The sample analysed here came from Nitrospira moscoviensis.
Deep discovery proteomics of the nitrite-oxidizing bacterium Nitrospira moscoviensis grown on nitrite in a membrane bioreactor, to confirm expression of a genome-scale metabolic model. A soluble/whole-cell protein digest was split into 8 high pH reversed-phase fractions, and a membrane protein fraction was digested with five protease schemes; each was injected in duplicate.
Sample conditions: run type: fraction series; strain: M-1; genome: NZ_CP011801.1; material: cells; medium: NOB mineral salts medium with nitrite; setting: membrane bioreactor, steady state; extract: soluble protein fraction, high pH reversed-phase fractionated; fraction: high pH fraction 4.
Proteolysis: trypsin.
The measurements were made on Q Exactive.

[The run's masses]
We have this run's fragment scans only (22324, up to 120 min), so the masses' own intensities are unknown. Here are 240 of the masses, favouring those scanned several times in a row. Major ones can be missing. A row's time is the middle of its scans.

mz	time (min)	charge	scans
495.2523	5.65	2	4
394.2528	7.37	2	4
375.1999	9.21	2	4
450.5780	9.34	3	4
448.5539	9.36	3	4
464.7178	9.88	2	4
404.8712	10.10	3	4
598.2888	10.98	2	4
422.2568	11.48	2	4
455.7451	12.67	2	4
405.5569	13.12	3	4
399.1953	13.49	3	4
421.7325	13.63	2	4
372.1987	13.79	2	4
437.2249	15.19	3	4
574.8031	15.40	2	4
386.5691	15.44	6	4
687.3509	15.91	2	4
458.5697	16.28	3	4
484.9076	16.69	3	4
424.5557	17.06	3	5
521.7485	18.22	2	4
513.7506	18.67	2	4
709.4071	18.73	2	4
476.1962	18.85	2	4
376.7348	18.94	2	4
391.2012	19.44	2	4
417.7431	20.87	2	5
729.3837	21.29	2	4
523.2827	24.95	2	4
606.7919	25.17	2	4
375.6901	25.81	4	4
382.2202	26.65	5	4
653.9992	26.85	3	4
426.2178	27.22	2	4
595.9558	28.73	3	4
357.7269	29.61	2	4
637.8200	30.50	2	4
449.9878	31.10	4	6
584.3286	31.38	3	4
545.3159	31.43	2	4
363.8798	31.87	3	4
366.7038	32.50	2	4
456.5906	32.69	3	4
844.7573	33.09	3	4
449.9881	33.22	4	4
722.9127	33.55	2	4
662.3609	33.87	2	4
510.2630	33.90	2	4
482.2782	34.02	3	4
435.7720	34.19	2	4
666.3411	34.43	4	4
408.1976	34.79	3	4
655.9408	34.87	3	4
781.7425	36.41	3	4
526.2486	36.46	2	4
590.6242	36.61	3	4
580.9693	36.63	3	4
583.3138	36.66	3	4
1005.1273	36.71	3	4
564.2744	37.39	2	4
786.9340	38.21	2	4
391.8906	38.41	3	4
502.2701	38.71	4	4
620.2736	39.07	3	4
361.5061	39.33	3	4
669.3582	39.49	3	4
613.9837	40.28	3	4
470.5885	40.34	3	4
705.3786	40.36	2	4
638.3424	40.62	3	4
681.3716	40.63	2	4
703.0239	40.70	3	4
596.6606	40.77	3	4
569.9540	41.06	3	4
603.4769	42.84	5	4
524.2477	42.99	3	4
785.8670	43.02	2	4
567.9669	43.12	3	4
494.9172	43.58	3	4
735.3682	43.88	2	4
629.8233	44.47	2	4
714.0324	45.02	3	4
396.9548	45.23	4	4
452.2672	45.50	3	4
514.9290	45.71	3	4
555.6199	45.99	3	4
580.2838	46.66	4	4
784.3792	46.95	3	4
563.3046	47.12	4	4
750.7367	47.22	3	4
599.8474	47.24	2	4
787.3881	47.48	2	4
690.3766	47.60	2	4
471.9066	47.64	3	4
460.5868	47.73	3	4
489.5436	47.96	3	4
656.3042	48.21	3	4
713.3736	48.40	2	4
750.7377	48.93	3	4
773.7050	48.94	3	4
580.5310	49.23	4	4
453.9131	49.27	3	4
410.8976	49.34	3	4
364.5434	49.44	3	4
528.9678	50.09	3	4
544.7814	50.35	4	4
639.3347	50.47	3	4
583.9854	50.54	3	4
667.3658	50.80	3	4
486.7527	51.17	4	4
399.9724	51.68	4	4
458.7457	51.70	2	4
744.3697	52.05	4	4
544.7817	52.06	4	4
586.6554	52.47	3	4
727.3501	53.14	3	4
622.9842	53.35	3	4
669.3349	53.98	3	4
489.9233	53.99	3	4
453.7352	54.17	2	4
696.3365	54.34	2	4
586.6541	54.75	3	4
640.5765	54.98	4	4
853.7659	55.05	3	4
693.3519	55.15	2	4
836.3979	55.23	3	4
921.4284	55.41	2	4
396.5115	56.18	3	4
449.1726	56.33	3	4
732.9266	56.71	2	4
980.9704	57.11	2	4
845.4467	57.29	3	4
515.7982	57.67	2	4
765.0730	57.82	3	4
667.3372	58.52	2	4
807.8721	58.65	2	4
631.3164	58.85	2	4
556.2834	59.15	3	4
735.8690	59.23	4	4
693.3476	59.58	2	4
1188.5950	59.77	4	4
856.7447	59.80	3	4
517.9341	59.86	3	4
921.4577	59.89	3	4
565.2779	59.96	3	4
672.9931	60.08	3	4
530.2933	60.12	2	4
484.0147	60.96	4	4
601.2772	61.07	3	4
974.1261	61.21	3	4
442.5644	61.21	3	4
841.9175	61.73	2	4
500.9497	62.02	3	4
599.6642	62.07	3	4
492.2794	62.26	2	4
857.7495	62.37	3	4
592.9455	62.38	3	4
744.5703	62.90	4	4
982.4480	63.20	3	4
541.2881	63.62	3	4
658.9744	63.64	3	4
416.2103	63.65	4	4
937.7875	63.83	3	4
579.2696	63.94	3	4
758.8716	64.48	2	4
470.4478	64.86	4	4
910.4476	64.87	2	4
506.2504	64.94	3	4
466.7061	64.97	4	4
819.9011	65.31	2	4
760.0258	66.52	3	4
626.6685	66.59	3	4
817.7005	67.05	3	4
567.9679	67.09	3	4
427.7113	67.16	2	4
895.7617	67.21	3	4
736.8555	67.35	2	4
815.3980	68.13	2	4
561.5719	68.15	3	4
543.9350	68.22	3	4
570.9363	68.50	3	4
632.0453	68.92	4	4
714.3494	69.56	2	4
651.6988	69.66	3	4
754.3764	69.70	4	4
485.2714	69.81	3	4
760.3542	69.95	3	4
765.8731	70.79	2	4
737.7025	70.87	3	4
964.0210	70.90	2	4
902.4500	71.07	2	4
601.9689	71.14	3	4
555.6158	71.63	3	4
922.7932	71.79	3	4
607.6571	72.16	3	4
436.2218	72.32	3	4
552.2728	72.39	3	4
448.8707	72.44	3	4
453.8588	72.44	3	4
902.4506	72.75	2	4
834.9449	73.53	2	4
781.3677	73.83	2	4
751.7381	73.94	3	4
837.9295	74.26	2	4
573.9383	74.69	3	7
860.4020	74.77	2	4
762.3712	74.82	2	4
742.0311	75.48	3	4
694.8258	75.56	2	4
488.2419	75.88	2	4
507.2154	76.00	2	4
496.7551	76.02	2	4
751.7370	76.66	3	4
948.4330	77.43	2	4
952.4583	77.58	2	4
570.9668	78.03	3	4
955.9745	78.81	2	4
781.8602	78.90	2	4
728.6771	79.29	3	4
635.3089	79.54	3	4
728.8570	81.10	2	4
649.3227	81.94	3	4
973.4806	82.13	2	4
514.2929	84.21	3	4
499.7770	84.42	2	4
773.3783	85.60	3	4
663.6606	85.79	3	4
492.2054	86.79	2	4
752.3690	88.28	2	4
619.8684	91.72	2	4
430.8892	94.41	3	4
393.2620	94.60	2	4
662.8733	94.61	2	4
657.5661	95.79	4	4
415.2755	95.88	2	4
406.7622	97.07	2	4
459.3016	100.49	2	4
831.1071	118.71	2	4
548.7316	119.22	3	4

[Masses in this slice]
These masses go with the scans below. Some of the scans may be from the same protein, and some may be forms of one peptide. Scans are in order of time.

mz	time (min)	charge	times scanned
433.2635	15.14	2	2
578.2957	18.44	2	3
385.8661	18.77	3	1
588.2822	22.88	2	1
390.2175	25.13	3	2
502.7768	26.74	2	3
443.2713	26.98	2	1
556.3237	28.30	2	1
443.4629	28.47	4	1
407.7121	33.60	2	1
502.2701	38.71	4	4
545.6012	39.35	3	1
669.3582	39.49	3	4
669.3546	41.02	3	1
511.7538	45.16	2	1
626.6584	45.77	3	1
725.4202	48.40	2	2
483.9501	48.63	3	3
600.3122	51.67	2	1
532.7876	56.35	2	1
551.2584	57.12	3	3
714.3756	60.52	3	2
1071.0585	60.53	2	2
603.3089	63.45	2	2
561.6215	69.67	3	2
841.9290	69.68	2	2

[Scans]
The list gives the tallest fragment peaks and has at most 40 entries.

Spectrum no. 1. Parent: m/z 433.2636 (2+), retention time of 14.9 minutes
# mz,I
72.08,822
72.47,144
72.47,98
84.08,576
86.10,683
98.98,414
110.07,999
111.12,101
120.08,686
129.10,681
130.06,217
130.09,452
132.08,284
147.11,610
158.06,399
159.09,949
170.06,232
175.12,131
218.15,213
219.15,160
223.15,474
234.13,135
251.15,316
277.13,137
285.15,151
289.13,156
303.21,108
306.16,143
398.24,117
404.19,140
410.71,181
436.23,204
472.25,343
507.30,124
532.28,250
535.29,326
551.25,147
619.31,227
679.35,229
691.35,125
Call: HIANVLAK 99%
Assigned peaks:
- 110.07: imm. H
- 72.08: imm. V
- 86.10: imm. L/I
- 129.10: y1-H2O
- 147.11: y1
- 84.08: imm. K-NH3
- 223.15: a2
- 130.09: y1-NH3
- 535.29: b5
- 251.15: b2
- 218.15: y2
- 436.23: b4
- 285.15: internal ANV
- 507.30: a5
- 398.24: internal IANV

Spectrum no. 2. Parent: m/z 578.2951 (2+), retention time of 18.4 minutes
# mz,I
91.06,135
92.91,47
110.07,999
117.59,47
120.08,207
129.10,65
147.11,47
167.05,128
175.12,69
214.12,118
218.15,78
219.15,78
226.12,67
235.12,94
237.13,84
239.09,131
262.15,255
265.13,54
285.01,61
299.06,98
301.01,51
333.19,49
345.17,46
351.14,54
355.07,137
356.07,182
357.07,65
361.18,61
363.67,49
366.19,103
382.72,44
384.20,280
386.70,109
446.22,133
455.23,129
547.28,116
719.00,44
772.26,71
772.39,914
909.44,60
Call: FVHPQGVESR 99%
Assigned peaks:
- 110.07: imm. H
- 772.39: y7
- 384.20: b3
- 262.15: y2
- 120.08: imm. F
- 446.22: y8-H2O^2
- 455.23: y8^2
- 547.28: y5
- 386.70: y7^2
- 366.19: b3-H2O
- 235.12: internal HP
- 237.13: internal VH
- 219.15: a2
- 175.12: y1
- 226.12: internal PQ
- 909.44: y8

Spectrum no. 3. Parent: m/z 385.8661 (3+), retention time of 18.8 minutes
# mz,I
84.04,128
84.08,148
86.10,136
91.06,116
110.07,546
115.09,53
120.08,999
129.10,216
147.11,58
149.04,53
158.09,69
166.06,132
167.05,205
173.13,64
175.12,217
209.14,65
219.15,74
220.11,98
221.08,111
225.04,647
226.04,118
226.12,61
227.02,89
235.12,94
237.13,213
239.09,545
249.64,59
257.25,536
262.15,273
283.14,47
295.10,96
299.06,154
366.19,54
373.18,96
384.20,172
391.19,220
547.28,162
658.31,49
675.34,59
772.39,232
Same neutral mass as scan 2, in a different charge state and at about the same time. Shared peaks include scan 2's b3, y1, y2, y5 and y7.
Call: FVHPQGVESR 99%
Assigned peaks:
- 120.08: imm. F
- 110.07: imm. H
- 262.15: y2
- 772.39: y7
- 391.19: y3
- 175.12: y1
- 237.13: internal VH
- 384.20: b3
- 547.28: y5
- 84.04: imm. E-H2O
- 373.18: y3-H2O
- 235.12: internal HP
- 219.15: a2
- 158.09: y1-NH3
- 209.14: internal VH-CO
- 226.12: internal PQ
- 675.34: y6
- 366.19: b3-H2O
- 658.31: y6-NH3
- 283.14: internal PQG

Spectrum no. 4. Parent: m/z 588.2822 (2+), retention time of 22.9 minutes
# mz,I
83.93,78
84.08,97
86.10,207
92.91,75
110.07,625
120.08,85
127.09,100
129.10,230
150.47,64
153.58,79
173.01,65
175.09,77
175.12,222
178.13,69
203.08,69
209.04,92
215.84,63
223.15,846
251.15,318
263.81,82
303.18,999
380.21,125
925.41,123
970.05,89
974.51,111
Call: unidentified

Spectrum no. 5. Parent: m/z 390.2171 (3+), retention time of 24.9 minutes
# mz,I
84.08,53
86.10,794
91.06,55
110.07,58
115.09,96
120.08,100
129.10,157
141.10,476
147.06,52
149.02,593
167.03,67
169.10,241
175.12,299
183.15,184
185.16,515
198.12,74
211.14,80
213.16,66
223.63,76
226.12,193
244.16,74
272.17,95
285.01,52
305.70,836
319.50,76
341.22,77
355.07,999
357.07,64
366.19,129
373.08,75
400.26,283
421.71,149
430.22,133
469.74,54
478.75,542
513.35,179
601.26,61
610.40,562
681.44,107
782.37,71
Call: VIPQIGDRDR 99%
Assigned peaks:
- 86.10: imm. L/I
- 478.75: y8^2
- 185.16: a2
- 175.12: y1
- 421.71: y7-NH3^2
- 430.22: y7^2
- 366.19: y6^2
- 223.63: y3^2
- 319.50: y8^3
- 213.16: b2
- 601.26: y5-NH3
- 469.74: y8-H2O^2

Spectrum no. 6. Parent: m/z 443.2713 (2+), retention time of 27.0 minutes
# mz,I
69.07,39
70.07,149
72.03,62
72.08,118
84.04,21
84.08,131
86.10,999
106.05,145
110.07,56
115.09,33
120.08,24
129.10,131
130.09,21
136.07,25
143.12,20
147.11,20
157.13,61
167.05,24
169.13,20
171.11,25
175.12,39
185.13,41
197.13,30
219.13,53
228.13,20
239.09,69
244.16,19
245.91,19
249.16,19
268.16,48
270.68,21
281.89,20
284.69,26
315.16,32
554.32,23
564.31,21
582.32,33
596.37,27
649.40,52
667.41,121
Call: IKGTPVAIS 95%
Assigned peaks:
- 86.10: imm. L/I
- 70.07: imm. P
- 106.05: y1
- 84.08: imm. K-NH3
- 667.41: b7
- 72.08: imm. V
- 157.13: internal AI-CO
- 219.13: y2
- 649.40: b7-H2O
- 268.16: internal PVA
- 185.13: internal AI
- 197.13: internal PV
- 596.37: b6
- 171.11: internal VA
- 143.12: internal VA-CO
- 169.13: internal PV-CO
- 249.16: b5^2

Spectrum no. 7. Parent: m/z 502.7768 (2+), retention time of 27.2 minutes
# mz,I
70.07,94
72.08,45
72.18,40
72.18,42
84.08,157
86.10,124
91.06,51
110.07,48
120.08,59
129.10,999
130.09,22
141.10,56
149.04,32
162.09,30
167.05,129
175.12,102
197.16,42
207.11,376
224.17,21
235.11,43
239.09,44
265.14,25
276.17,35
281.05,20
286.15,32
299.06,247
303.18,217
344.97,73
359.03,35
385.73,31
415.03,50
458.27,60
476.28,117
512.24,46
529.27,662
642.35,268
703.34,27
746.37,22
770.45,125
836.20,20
Call: SFKLPEQR 99%
Assigned peaks:
- 529.27: y4
- 207.11: a2
- 642.35: y5
- 303.18: y2
- 84.08: imm. K-NH3
- 770.45: y6
- 86.10: imm. L/I
- 476.28: b4
- 175.12: y1
- 70.07: imm. P
- 458.27: b4-H2O
- 120.08: imm. F
- 512.24: y4-NH3
- 235.11: b2
- 276.17: internal FK
- 286.15: y2-NH3
- 385.73: y6^2
- 265.14: y4^2

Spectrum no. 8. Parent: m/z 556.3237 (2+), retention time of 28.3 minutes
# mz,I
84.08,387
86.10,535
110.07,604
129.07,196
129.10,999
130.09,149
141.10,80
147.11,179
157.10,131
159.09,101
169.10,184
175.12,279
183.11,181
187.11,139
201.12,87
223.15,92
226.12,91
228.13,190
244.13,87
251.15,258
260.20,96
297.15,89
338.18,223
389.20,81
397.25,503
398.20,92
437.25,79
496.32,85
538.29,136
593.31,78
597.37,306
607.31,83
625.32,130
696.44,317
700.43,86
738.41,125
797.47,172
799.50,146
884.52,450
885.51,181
Call: AGVSTVTVHLK 99%
Assigned peaks:
- 129.10: y1-H2O
- 110.07: imm. H
- 86.10: imm. L/I
- 397.25: y3
- 884.52: y8
- 84.08: imm. K-NH3
- 696.44: y6
- 597.37: y5
- 251.15: internal HL
- 338.18: internal TVH
- 129.07: b2
- 228.13: b3
- 169.10: internal VS-H2O
- 183.11: internal TV-H2O
- 147.11: y1
- 797.47: y7
- 130.09: y1-NH3
- 187.11: internal VS
- 157.10: internal GV
- 260.20: y2
- 223.15: internal HL-CO
- 398.20: b5-H2O
- 226.12: internal GVS-H2O
- 297.15: b4-H2O
- 201.12: internal TV
- 244.13: internal GVS
- 496.32: y4
- 389.20: internal STVT
- 437.25: internal VTVH

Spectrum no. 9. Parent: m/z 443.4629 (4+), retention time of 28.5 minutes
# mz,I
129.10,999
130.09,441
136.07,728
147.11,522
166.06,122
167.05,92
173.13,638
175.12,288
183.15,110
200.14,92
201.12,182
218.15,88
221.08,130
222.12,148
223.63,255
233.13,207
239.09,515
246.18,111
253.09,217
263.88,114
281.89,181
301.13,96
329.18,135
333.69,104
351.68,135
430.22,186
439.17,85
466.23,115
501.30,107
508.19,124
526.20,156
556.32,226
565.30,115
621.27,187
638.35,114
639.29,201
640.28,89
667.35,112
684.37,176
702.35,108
Call: unidentified

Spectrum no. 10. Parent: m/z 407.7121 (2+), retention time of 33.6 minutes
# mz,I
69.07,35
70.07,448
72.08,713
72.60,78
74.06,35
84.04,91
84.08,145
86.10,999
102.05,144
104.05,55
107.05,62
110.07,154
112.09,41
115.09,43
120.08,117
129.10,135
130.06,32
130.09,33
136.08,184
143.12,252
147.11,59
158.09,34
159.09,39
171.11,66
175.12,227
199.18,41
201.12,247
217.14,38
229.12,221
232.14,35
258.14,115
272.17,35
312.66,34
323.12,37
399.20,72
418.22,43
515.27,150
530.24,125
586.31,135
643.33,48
Call: VEAPWGR 99%
Assigned peaks:
- 72.08: imm. V
- 70.07: imm. P
- 201.12: a2
- 175.12: y1
- 229.12: b2
- 515.27: y4
- 102.05: imm. E
- 586.31: y5
- 258.14: y4^2
- 84.04: imm. E-H2O
- 399.20: p-NH3^2
- 418.22: y3
- 112.09: imm. R-NH3
- 159.09: imm. W
- 232.14: y2
- 158.09: y1-NH3

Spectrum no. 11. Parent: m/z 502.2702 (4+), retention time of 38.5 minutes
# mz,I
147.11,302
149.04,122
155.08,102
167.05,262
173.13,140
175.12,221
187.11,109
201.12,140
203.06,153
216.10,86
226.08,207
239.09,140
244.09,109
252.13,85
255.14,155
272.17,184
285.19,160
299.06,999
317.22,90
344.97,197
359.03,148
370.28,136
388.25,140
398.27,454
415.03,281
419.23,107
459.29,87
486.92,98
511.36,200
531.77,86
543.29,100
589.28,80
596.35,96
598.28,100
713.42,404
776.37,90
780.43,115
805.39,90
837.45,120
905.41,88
Call: KGVLISDVNENGPSHAAGIK 99%
Assigned peaks:
- 398.27: b4
- 713.42: b7
- 147.11: y1
- 511.36: b5
- 285.19: b3
- 388.25: y4
- 370.28: a4
- 837.45: y9
- 780.43: y8
- 419.23: y9^2
- 596.35: y6
- 317.22: y3
- 459.29: y5
- 531.77: y11-H2O^2
- 589.28: y12-NH3^2

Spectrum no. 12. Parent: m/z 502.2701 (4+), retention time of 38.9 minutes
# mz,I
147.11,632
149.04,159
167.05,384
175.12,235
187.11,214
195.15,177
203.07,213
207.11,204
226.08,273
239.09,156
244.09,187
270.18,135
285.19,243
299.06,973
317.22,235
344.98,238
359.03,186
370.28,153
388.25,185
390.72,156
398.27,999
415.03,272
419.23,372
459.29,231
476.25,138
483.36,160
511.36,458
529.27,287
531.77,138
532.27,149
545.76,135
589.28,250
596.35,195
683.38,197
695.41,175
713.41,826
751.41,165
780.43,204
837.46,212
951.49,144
The same precursor as scan 11 and at about the same time. Recurring here: that scan's y1, y3, y4, y5, y6, y8, y9 and y9^2.
Call: KGVLISDVNENGPSHAAGIK 99%
Assigned peaks:
- 398.27: b4
- 713.41: b7
- 147.11: y1
- 511.36: b5
- 419.23: y9^2
- 226.08: internal NE-H2O
- 589.28: y12-NH3^2
- 285.19: b3
- 317.22: y3
- 459.29: y5
- 203.07: internal SD
- 837.46: y9
- 780.43: y8
- 683.38: y7
- 596.35: y6
- 244.09: internal NE
- 388.25: y4
- 695.41: b7-H2O
- 483.36: a5
- 390.72: y8^2
- 370.28: a4
- 532.27: y11-H2O^2+i
- 531.77: y11-H2O^2
- 476.25: y10^2
- 270.18: internal GVL

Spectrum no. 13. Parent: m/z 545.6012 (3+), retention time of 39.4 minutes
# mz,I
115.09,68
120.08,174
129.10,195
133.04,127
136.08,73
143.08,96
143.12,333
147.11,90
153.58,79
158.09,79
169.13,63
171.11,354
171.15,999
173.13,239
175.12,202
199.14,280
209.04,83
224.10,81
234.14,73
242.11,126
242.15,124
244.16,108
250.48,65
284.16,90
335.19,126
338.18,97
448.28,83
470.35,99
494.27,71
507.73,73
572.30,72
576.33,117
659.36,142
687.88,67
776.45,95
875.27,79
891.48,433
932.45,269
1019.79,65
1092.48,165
Call: VAATSLC[Carbamidomethyl]GTDAHIYR 99%
Assigned peaks:
- 171.11: b2
- 143.12: a2
- 932.45: y8
- 175.12: y1
- 1092.48: y9
- 659.36: y5
- 133.04: imm. C(cam)
- 242.15: b3
- 338.18: y2
- 158.09: y1-NH3
- 136.08: imm. Y
Probably co-isolated: VVDSLQLTSK [z=2] - y1 147.11, b2 199.14, y2 234.14, y3 335.19, y4 448.28, y5 576.33, y7 776.45, y8 891.48

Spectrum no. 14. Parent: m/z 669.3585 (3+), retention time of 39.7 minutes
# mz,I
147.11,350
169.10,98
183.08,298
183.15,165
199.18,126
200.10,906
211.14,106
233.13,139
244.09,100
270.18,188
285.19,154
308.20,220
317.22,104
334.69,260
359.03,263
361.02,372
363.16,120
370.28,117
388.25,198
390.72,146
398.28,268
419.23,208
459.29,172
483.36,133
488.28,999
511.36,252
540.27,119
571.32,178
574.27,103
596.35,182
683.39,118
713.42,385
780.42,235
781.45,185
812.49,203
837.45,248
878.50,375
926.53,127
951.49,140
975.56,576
The same neutral mass as scan 11, at another charge. The peaks in common include scan 11's y1, y3, y4, y5, y6, y8, y9 and y9^2.
Call: KGVLISDVNENGPSHAAGIK 99%
Assigned peaks:
- 200.10: internal AAG
- 713.42: b7
- 147.11: y1
- 398.28: b4
- 511.36: b5
- 837.45: y9
- 780.42: y8
- 419.23: y9^2
- 812.49: b8
- 388.25: y4
- 270.18: internal GVL
- 596.35: y6
- 459.29: y5
- 285.19: b3
- 390.72: y8^2
- 951.49: y10
- 483.36: a5
- 926.53: b9
- 683.39: y7
- 370.28: a4
- 317.22: y3
- 169.10: b2-NH3

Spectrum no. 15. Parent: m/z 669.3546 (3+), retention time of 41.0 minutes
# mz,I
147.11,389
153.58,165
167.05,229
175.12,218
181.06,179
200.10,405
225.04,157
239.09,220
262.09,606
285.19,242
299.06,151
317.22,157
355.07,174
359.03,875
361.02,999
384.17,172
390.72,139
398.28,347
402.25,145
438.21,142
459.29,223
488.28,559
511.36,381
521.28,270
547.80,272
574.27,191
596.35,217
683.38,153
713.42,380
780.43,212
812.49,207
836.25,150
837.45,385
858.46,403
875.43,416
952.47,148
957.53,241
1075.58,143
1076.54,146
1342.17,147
Same neutral mass as scan 12, at another charge, but 2 min later. Recurring here: scan 12's y1, y3, y5, y6, y7, y8, y8^2 and y9.
Call: KGVLISDVNENGPSHAAGIK 99%
Assigned peaks:
- 200.10: internal AAG
- 147.11: y1
- 837.45: y9
- 511.36: b5
- 713.42: b7
- 398.28: b4
- 285.19: b3
- 459.29: y5
- 596.35: y6
- 780.43: y8
- 812.49: b8
- 317.22: y3
- 683.38: y7
- 390.72: y8^2

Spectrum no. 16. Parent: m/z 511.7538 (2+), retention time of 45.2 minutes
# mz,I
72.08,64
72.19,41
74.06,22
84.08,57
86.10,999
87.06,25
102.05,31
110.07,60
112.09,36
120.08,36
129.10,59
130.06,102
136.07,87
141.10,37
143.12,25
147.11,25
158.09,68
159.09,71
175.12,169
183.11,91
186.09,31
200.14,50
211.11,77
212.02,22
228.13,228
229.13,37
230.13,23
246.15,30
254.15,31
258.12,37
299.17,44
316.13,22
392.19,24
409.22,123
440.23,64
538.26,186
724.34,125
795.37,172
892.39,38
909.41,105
Call: INAWEYAR 99%
Assigned peaks:
- 86.10: imm. L/I
- 228.13: b2
- 538.26: y4
- 795.37: y6
- 175.12: y1
- 724.34: y5
- 409.22: y3
- 909.41: y7
- 136.07: imm. Y
- 211.11: b2-NH3
- 159.09: imm. W
- 158.09: y1-NH3
- 200.14: a2
- 299.17: b3
- 892.39: y7-NH3
- 258.12: internal AW
- 229.13: y2-NH3
- 112.09: imm. R-NH3
- 186.09: internal NA
- 102.05: imm. E
- 246.15: y2
- 87.06: imm. N
- 392.19: y3-NH3
- 316.13: internal WE

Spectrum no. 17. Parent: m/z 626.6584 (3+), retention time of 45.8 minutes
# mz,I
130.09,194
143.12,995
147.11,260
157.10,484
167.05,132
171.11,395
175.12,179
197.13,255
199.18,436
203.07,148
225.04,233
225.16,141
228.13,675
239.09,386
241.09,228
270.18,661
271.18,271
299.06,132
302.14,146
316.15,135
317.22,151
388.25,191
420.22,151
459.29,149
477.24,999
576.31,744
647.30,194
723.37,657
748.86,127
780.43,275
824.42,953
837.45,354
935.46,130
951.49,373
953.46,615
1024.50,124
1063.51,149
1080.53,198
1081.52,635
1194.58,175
Against scan 15, the neutral mass is about 128.09 Da lighter. Recurring here: scan 15's y1, y3, y5, y8 and y9. Moved by the same mass: scan 15's b3 to 157.10 (b2 here).
Call: GVLISDVNENGPSHAAGIK 99%
Assigned peaks:
- 270.18: b3
- 1081.52: b11-NH3
- 157.10: b2
- 951.49: y10
- 837.45: y9
- 780.43: y8
- 147.11: y1
- 1080.53: y11
- 130.09: y1-NH3
- 388.25: y4
- 1194.58: y12
- 317.22: y3
- 459.29: y5
- 1063.51: y11-NH3
- 316.15: internal ISD
- 1024.50: b10-NH3

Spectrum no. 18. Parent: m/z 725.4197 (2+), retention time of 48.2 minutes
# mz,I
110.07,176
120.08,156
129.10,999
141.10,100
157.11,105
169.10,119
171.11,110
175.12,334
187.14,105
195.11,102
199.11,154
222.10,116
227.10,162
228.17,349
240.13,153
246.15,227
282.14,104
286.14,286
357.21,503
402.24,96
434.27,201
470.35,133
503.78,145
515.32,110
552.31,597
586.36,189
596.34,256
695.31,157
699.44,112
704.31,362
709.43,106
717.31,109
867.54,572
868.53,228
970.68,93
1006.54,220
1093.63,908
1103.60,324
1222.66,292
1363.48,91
Call: VKEPEPALALVGAR 99%
Assigned peaks:
- 1093.63: y11
- 867.54: y9
- 357.21: b3
- 228.17: b2
- 175.12: y1
- 1222.66: y12
- 246.15: y2
- 434.27: y9^2
- 586.36: y6
- 227.10: internal EP
- 199.11: internal EP-CO
- 169.10: internal PA
- 699.44: y7
- 515.32: y5
- 157.11: y1-H2O
- 141.10: internal PA-CO
- 402.24: y4

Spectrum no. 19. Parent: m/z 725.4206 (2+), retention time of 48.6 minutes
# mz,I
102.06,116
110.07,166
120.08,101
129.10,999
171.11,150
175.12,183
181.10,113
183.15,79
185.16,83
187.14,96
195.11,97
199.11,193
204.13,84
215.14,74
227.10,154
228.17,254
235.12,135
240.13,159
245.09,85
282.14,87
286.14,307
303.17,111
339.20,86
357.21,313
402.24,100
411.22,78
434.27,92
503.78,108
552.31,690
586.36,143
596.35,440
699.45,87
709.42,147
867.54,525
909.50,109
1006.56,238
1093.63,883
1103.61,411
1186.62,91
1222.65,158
Same precursor as scan 18 and at about the same time. The peaks in common include that scan's b3, y1, y4, y6, y7, y9, y9^2 and y11.
Call: VKEPEPALALVGAR 99%
Assigned peaks:
- 1093.63: y11
- 867.54: y9
- 357.21: b3
- 228.17: b2
- 175.12: y1
- 586.36: y6
- 102.06: imm. E
- 303.17: y3
- 402.24: y4
- 434.27: y9^2
- 699.45: y7
- 339.20: b3-H2O
- 411.22: internal EPAL
Probably co-isolated: TPM[Oxidation]PPAELPPVAGR [z=2] - b2 199.11, y6 596.35, y9 909.50, y10 1006.56, y11 1103.61

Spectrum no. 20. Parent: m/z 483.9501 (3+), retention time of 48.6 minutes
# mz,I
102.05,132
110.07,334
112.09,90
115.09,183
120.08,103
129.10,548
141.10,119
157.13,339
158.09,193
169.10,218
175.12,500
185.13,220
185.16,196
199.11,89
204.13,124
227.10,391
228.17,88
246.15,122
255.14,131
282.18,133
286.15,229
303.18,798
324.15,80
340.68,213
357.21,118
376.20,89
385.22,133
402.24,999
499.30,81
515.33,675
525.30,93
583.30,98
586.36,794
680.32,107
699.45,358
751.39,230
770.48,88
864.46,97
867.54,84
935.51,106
The same neutral mass as scan 19, in a different charge state and at about the same time. Recurring here: scan 19's b2, b3, y1, y3, y4, y6, y7 and y9.
Call: VKEPEPALALVGAR 98%
Assigned peaks:
- 402.24: y4
- 303.18: y3
- 586.36: y6
- 515.33: y5
- 175.12: y1
- 227.10: internal EP
- 699.45: y7
- 157.13: internal AL-CO
- 751.39: b7
- 286.15: y3-NH3
- 185.13: internal AL
- 169.10: internal PA
- 340.68: b6^2
- 158.09: y1-NH3
- 282.18: internal PAL
- 385.22: y4-NH3
- 102.05: imm. E
- 246.15: y2
- 141.10: internal PA-CO
- 357.21: b3
- 935.51: b9
- 583.30: b5
- 112.09: imm. R-NH3
- 376.20: b7^2
- 199.11: internal EP-CO
- 770.48: y8
- 228.17: b2
- 867.54: y9
- 324.15: internal PEP

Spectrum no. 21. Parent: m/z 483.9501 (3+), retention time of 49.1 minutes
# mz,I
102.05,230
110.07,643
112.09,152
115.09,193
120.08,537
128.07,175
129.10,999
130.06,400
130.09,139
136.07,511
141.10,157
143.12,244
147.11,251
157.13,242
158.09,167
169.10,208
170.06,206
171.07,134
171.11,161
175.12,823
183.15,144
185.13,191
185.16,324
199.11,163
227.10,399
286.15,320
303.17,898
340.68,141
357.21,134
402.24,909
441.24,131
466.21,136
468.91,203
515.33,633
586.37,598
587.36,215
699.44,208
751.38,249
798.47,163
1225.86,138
The same precursor as scan 20 and at about the same time. The peaks in common include scan 20's b6^2, b7, y1, y3, y4, y5, y6 and y7.
Call: VKEPEPALALVGAR 98%
Assigned peaks:
- 402.24: y4
- 303.17: y3
- 175.12: y1
- 515.33: y5
- 586.37: y6
- 286.15: y3-NH3
- 751.38: b7
- 102.05: imm. E
- 699.44: y7
- 158.09: y1-NH3
- 112.09: imm. R-NH3
- 340.68: b6^2
- 357.21: b3

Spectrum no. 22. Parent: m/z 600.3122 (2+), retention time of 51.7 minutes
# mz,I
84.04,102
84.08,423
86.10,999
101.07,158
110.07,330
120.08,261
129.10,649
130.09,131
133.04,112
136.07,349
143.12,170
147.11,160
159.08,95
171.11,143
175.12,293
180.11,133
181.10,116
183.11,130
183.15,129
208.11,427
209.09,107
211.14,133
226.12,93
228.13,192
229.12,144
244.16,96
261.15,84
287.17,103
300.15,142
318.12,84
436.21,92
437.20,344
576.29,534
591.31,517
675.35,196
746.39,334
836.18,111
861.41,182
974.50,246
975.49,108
Call: QPLDAVGALC[Carbamidomethyl]R 99%
Assigned peaks:
- 86.10: imm. L/I
- 576.29: y5
- 591.31: p-H2O^2
- 208.11: b2-H2O
- 437.20: b4-NH3
- 746.39: y7
- 175.12: y1
- 974.50: y9
- 675.35: y6
- 228.13: internal AVG
- 861.41: y8
- 143.12: internal AV-CO
- 101.07: a1
- 229.12: internal LD
- 171.11: internal AV
- 300.15: internal LDA
- 211.14: internal PL
- 183.15: internal PL-CO
- 133.04: imm. C(cam)
- 209.09: b2-NH3
- 84.04: imm. Q-NH3
- 226.12: b2
- 436.21: b4-H2O
- 318.12: y2-NH3

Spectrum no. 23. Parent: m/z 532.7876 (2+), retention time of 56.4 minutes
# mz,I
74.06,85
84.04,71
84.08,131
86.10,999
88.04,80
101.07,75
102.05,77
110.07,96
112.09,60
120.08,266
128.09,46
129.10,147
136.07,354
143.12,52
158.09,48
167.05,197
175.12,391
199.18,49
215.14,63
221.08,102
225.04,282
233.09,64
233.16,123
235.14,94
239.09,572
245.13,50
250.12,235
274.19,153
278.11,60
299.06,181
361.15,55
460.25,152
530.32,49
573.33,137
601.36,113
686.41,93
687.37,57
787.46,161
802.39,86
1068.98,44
Call: NYTILGIDR 99%
Assigned peaks:
- 86.10: imm. L/I
- 175.12: y1
- 136.07: imm. Y
- 250.12: a2
- 787.46: y7
- 460.25: y4
- 573.33: y5
- 686.41: y6
- 74.06: imm. T
- 88.04: imm. D
- 215.14: internal TI
- 112.09: imm. R-NH3
- 278.11: b2
- 361.15: b3-H2O
- 158.09: y1-NH3

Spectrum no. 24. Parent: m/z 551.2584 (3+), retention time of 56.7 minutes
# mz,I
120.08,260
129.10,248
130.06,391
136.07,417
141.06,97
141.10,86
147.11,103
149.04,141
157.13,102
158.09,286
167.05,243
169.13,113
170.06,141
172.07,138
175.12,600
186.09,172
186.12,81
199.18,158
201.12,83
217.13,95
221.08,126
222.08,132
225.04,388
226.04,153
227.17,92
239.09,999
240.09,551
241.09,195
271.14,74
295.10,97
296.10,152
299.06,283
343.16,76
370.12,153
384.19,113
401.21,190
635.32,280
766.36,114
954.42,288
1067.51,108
Call: NAEGNVLGMMPHPER 99%
Assigned peaks:
- 175.12: y1
- 954.42: y8
- 158.09: a2
- 635.32: y5
- 401.21: y3
- 186.09: b2
- 766.36: y6
- 384.19: y3-NH3
- 1067.51: y9
- 271.14: internal GNV

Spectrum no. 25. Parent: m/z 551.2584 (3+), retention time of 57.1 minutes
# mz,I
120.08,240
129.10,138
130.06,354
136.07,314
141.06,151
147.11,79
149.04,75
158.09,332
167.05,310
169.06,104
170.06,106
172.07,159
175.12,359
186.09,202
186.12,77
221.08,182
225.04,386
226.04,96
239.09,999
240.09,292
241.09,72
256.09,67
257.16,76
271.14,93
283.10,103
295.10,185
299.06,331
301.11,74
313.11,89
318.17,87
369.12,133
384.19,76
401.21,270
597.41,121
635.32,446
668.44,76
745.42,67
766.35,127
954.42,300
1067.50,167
The same precursor as scan 24 and at about the same time. Recurring here: that scan's b2, y1, y3, y5, y8 and y9.
Call: NAEGNVLGMMPHPER 99%
Assigned peaks:
- 635.32: y5
- 175.12: y1
- 158.09: a2
- 954.42: y8
- 401.21: y3
- 186.09: b2
- 1067.50: y9
- 169.06: b2-NH3
- 283.10: internal EGN-H2O
- 271.14: internal GNV
- 318.17: y5^2
- 384.19: y3-NH3
- 301.11: internal EGN

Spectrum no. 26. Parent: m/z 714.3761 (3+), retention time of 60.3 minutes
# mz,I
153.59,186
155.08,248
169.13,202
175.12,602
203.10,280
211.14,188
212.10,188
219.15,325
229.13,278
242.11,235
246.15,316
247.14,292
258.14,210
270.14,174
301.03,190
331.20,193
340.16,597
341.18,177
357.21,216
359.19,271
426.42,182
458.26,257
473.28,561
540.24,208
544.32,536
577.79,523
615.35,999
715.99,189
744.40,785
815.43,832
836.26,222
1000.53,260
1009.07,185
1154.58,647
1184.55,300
Call: TTGVVITSVEPGGQAEAAGLQR 99%
Assigned peaks:
- 615.35: y6
- 815.43: y8
- 744.40: y7
- 1154.58: y12
- 175.12: y1
- 340.16: internal PGGQ
- 473.28: y4
- 544.32: y5
- 577.79: y12^2
- 203.10: b2
- 359.19: b4
- 1000.53: y10
- 458.26: b5
- 155.08: internal PG
- 242.11: b3-H2O
- 357.21: internal TGVV
- 258.14: internal TGV
- 331.20: a4
- 212.10: internal PGG
- 341.18: b4-H2O

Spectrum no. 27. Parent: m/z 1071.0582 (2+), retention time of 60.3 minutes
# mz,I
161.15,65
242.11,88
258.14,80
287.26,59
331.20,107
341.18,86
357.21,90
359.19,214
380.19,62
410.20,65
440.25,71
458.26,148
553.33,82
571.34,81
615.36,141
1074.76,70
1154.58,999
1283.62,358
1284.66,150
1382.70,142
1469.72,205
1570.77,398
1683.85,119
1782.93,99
The same neutral mass as scan 26, at another charge and at about the same time. The peaks in common include that scan's b4, b5, y6 and y12.
Call: TTGVVITSVEPGGQAEAAGLQR 90%
Assigned peaks:
- 1154.58: y12
- 1570.77: y16
- 1283.62: y13
- 359.19: b4
- 1469.72: y15
- 458.26: b5
- 1382.70: y14
- 615.36: y6
- 1683.85: y17
- 331.20: a4
- 1782.93: y18
- 357.21: internal TGVV
- 242.11: b3-H2O
- 341.18: b4-H2O
- 553.33: b6-H2O
- 571.34: b6
- 258.14: internal TGV
- 440.25: b5-H2O

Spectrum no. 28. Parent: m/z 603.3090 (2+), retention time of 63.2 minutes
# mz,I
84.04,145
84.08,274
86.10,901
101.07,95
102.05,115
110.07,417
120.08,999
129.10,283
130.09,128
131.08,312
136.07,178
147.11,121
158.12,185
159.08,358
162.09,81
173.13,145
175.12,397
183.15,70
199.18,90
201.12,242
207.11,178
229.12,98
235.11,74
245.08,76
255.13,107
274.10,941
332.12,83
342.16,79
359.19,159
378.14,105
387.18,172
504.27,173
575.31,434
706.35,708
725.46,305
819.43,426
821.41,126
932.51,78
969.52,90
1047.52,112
Call: SADLLMASIER 99%
Assigned peaks:
- 274.10: b3
- 86.10: imm. L/I
- 706.35: y6
- 575.31: y5
- 819.43: y7
- 175.12: y1
- 159.08: b2
- 131.08: a2
- 201.12: internal SI
- 504.27: y4
- 387.18: b4
- 359.19: a4
- 173.13: internal SI-CO
- 84.04: imm. E-H2O
- 102.05: imm. E
- 229.12: internal DL

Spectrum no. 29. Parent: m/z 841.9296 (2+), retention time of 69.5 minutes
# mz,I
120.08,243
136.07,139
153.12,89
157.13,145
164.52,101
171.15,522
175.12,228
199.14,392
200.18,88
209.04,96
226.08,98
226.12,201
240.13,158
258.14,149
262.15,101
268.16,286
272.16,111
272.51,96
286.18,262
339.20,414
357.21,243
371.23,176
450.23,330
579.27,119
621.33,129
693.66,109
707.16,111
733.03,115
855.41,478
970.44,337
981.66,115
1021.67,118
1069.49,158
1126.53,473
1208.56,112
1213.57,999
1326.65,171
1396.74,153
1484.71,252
Call: VVSAISGVDYLESTSR 99%
Assigned peaks:
- 1213.57: y11
- 171.15: a2
- 855.41: y7
- 1126.53: y10
- 339.20: b4-H2O
- 199.14: b2
- 970.44: y8
- 450.23: y4
- 268.16: b3-H2O
- 286.18: b3
- 1484.71: y14
- 357.21: b4
- 175.12: y1
- 371.23: internal VSAI
- 1326.65: y12
- 1069.49: y9
- 240.13: internal VSA-H2O
- 258.14: internal VSA
- 136.07: imm. Y
- 579.27: y5
- 272.16: internal SAI
- 262.15: y2

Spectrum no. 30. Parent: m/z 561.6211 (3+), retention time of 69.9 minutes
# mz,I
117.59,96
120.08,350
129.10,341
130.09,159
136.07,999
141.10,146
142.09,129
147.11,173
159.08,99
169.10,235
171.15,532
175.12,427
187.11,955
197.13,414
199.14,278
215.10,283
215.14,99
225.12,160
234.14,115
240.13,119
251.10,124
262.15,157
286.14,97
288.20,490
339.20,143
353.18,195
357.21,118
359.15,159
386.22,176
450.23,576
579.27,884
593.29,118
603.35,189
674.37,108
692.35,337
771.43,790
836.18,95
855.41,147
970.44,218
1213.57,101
The same neutral mass as scan 29, at another charge and at about the same time. Recurring here: scan 29's b4, y1, y2, y4, y5, y7, y8 and y11.
Call: VVSAISGVDYLESTSR 99%
Assigned peaks:
- 136.07: imm. Y
- 187.11: internal VS
- 579.27: y5
- 450.23: y4
- 171.15: a2
- 175.12: y1
- 692.35: y6
- 215.10: internal VD
- 199.14: b2
- 169.10: internal VS-H2O
- 970.44: y8
- 359.15: internal SGVD
- 262.15: y2
- 855.41: y7
- 339.20: b4-H2O
- 357.21: b4
- 1213.57: y11
- 159.08: internal SA

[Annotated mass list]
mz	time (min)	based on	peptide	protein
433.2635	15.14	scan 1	HIANVLAK	ligA
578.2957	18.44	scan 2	FVHPQGVESR	Multidrug efflux system protein (A0A0K2G680)
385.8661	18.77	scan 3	FVHPQGVESR	Multidrug efflux system protein (A0A0K2G680)
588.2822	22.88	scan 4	unlabelled	-
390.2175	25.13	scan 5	VIPQIGDRDR	Multidrug efflux system protein (A0A0K2G680)
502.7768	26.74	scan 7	SFKLPEQR	htrA
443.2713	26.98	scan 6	IKGTPVAIS	purQ
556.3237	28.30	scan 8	AGVSTVTVHLK	Multidrug efflux system protein (A0A0K2G680)
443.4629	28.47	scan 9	unlabelled	-
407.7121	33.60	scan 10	VEAPWGR	pucG
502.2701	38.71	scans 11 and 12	KGVLISDVNENGPSHAAGIK	htrA
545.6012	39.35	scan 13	VAATSLC[Carbamidomethyl]GTDAHIYR	tdh
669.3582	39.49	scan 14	KGVLISDVNENGPSHAAGIK	htrA
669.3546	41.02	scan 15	KGVLISDVNENGPSHAAGIK	htrA
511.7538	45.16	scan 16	INAWEYAR	Lipoprotein (A0A0K2GCM1)
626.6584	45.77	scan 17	GVLISDVNENGPSHAAGIK	htrA
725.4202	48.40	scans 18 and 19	VKEPEPALALVGAR	Multidrug efflux system protein (A0A0K2G680)
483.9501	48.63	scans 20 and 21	VKEPEPALALVGAR	Multidrug efflux system protein (A0A0K2G680)
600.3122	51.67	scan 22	QPLDAVGALC[Carbamidomethyl]R	pucG
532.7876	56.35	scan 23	NYTILGIDR	tdh
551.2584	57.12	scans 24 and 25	NAEGNVLGMMPHPER	purQ
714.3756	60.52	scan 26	TTGVVITSVEPGGQAEAAGLQR	htrA
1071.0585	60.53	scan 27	TTGVVITSVEPGGQAEAAGLQR	htrA
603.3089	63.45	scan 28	SADLLMASIER	ligA
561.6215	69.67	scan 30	VVSAISGVDYLESTSR	Multidrug efflux system protein (A0A0K2G680)
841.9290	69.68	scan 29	VVSAISGVDYLESTSR	Multidrug efflux system protein (A0A0K2G680)

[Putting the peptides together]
- Scans 1 and 28: 2 peptides of DNA ligase (ligA, A0A0K2GCN1). These scans cover residues 524-534 and 555-562 of its 707 residues.
- Scans 2, 3, 5, 8, 18, 19, 20, 21, 29 and 30: 5 peptides of Multidrug efflux system protein (NITMOv2_0022, A0A0K2G680). These scans cover residues 71-97, 490-499, 743-752 and 1017-1030 of its 1031 residues.
- Scans 6, 24 and 25: 2 peptides of Phosphoribosylformylglycinamidine synthase subunit PurQ (purQ, A0A0K2G9V6). These scans cover residues 192-206 and 231-239 of its 239 residues.
- Scans 7, 11, 12, 14, 15, 17, 26 and 27: 4 peptides of Putative periplasmic serine endoprotease DegP-like (htrA, A0A0K2GGK4). These scans cover residues 305-332 and 434-455 of its 504 residues.
- Scans 10 and 22: 2 peptides of Purine catabolism protein PucG (pucG, A0A0K2G960). These scans cover residues 112-118 and 151-161 of its 398 residues.
- Scans 13 and 23: 2 peptides of Threonine 3-dehydrogenase, NAD(P)-binding (tdh, A0A0K2GJ09). These scans cover residues 32-46 and 109-117 of its 344 residues.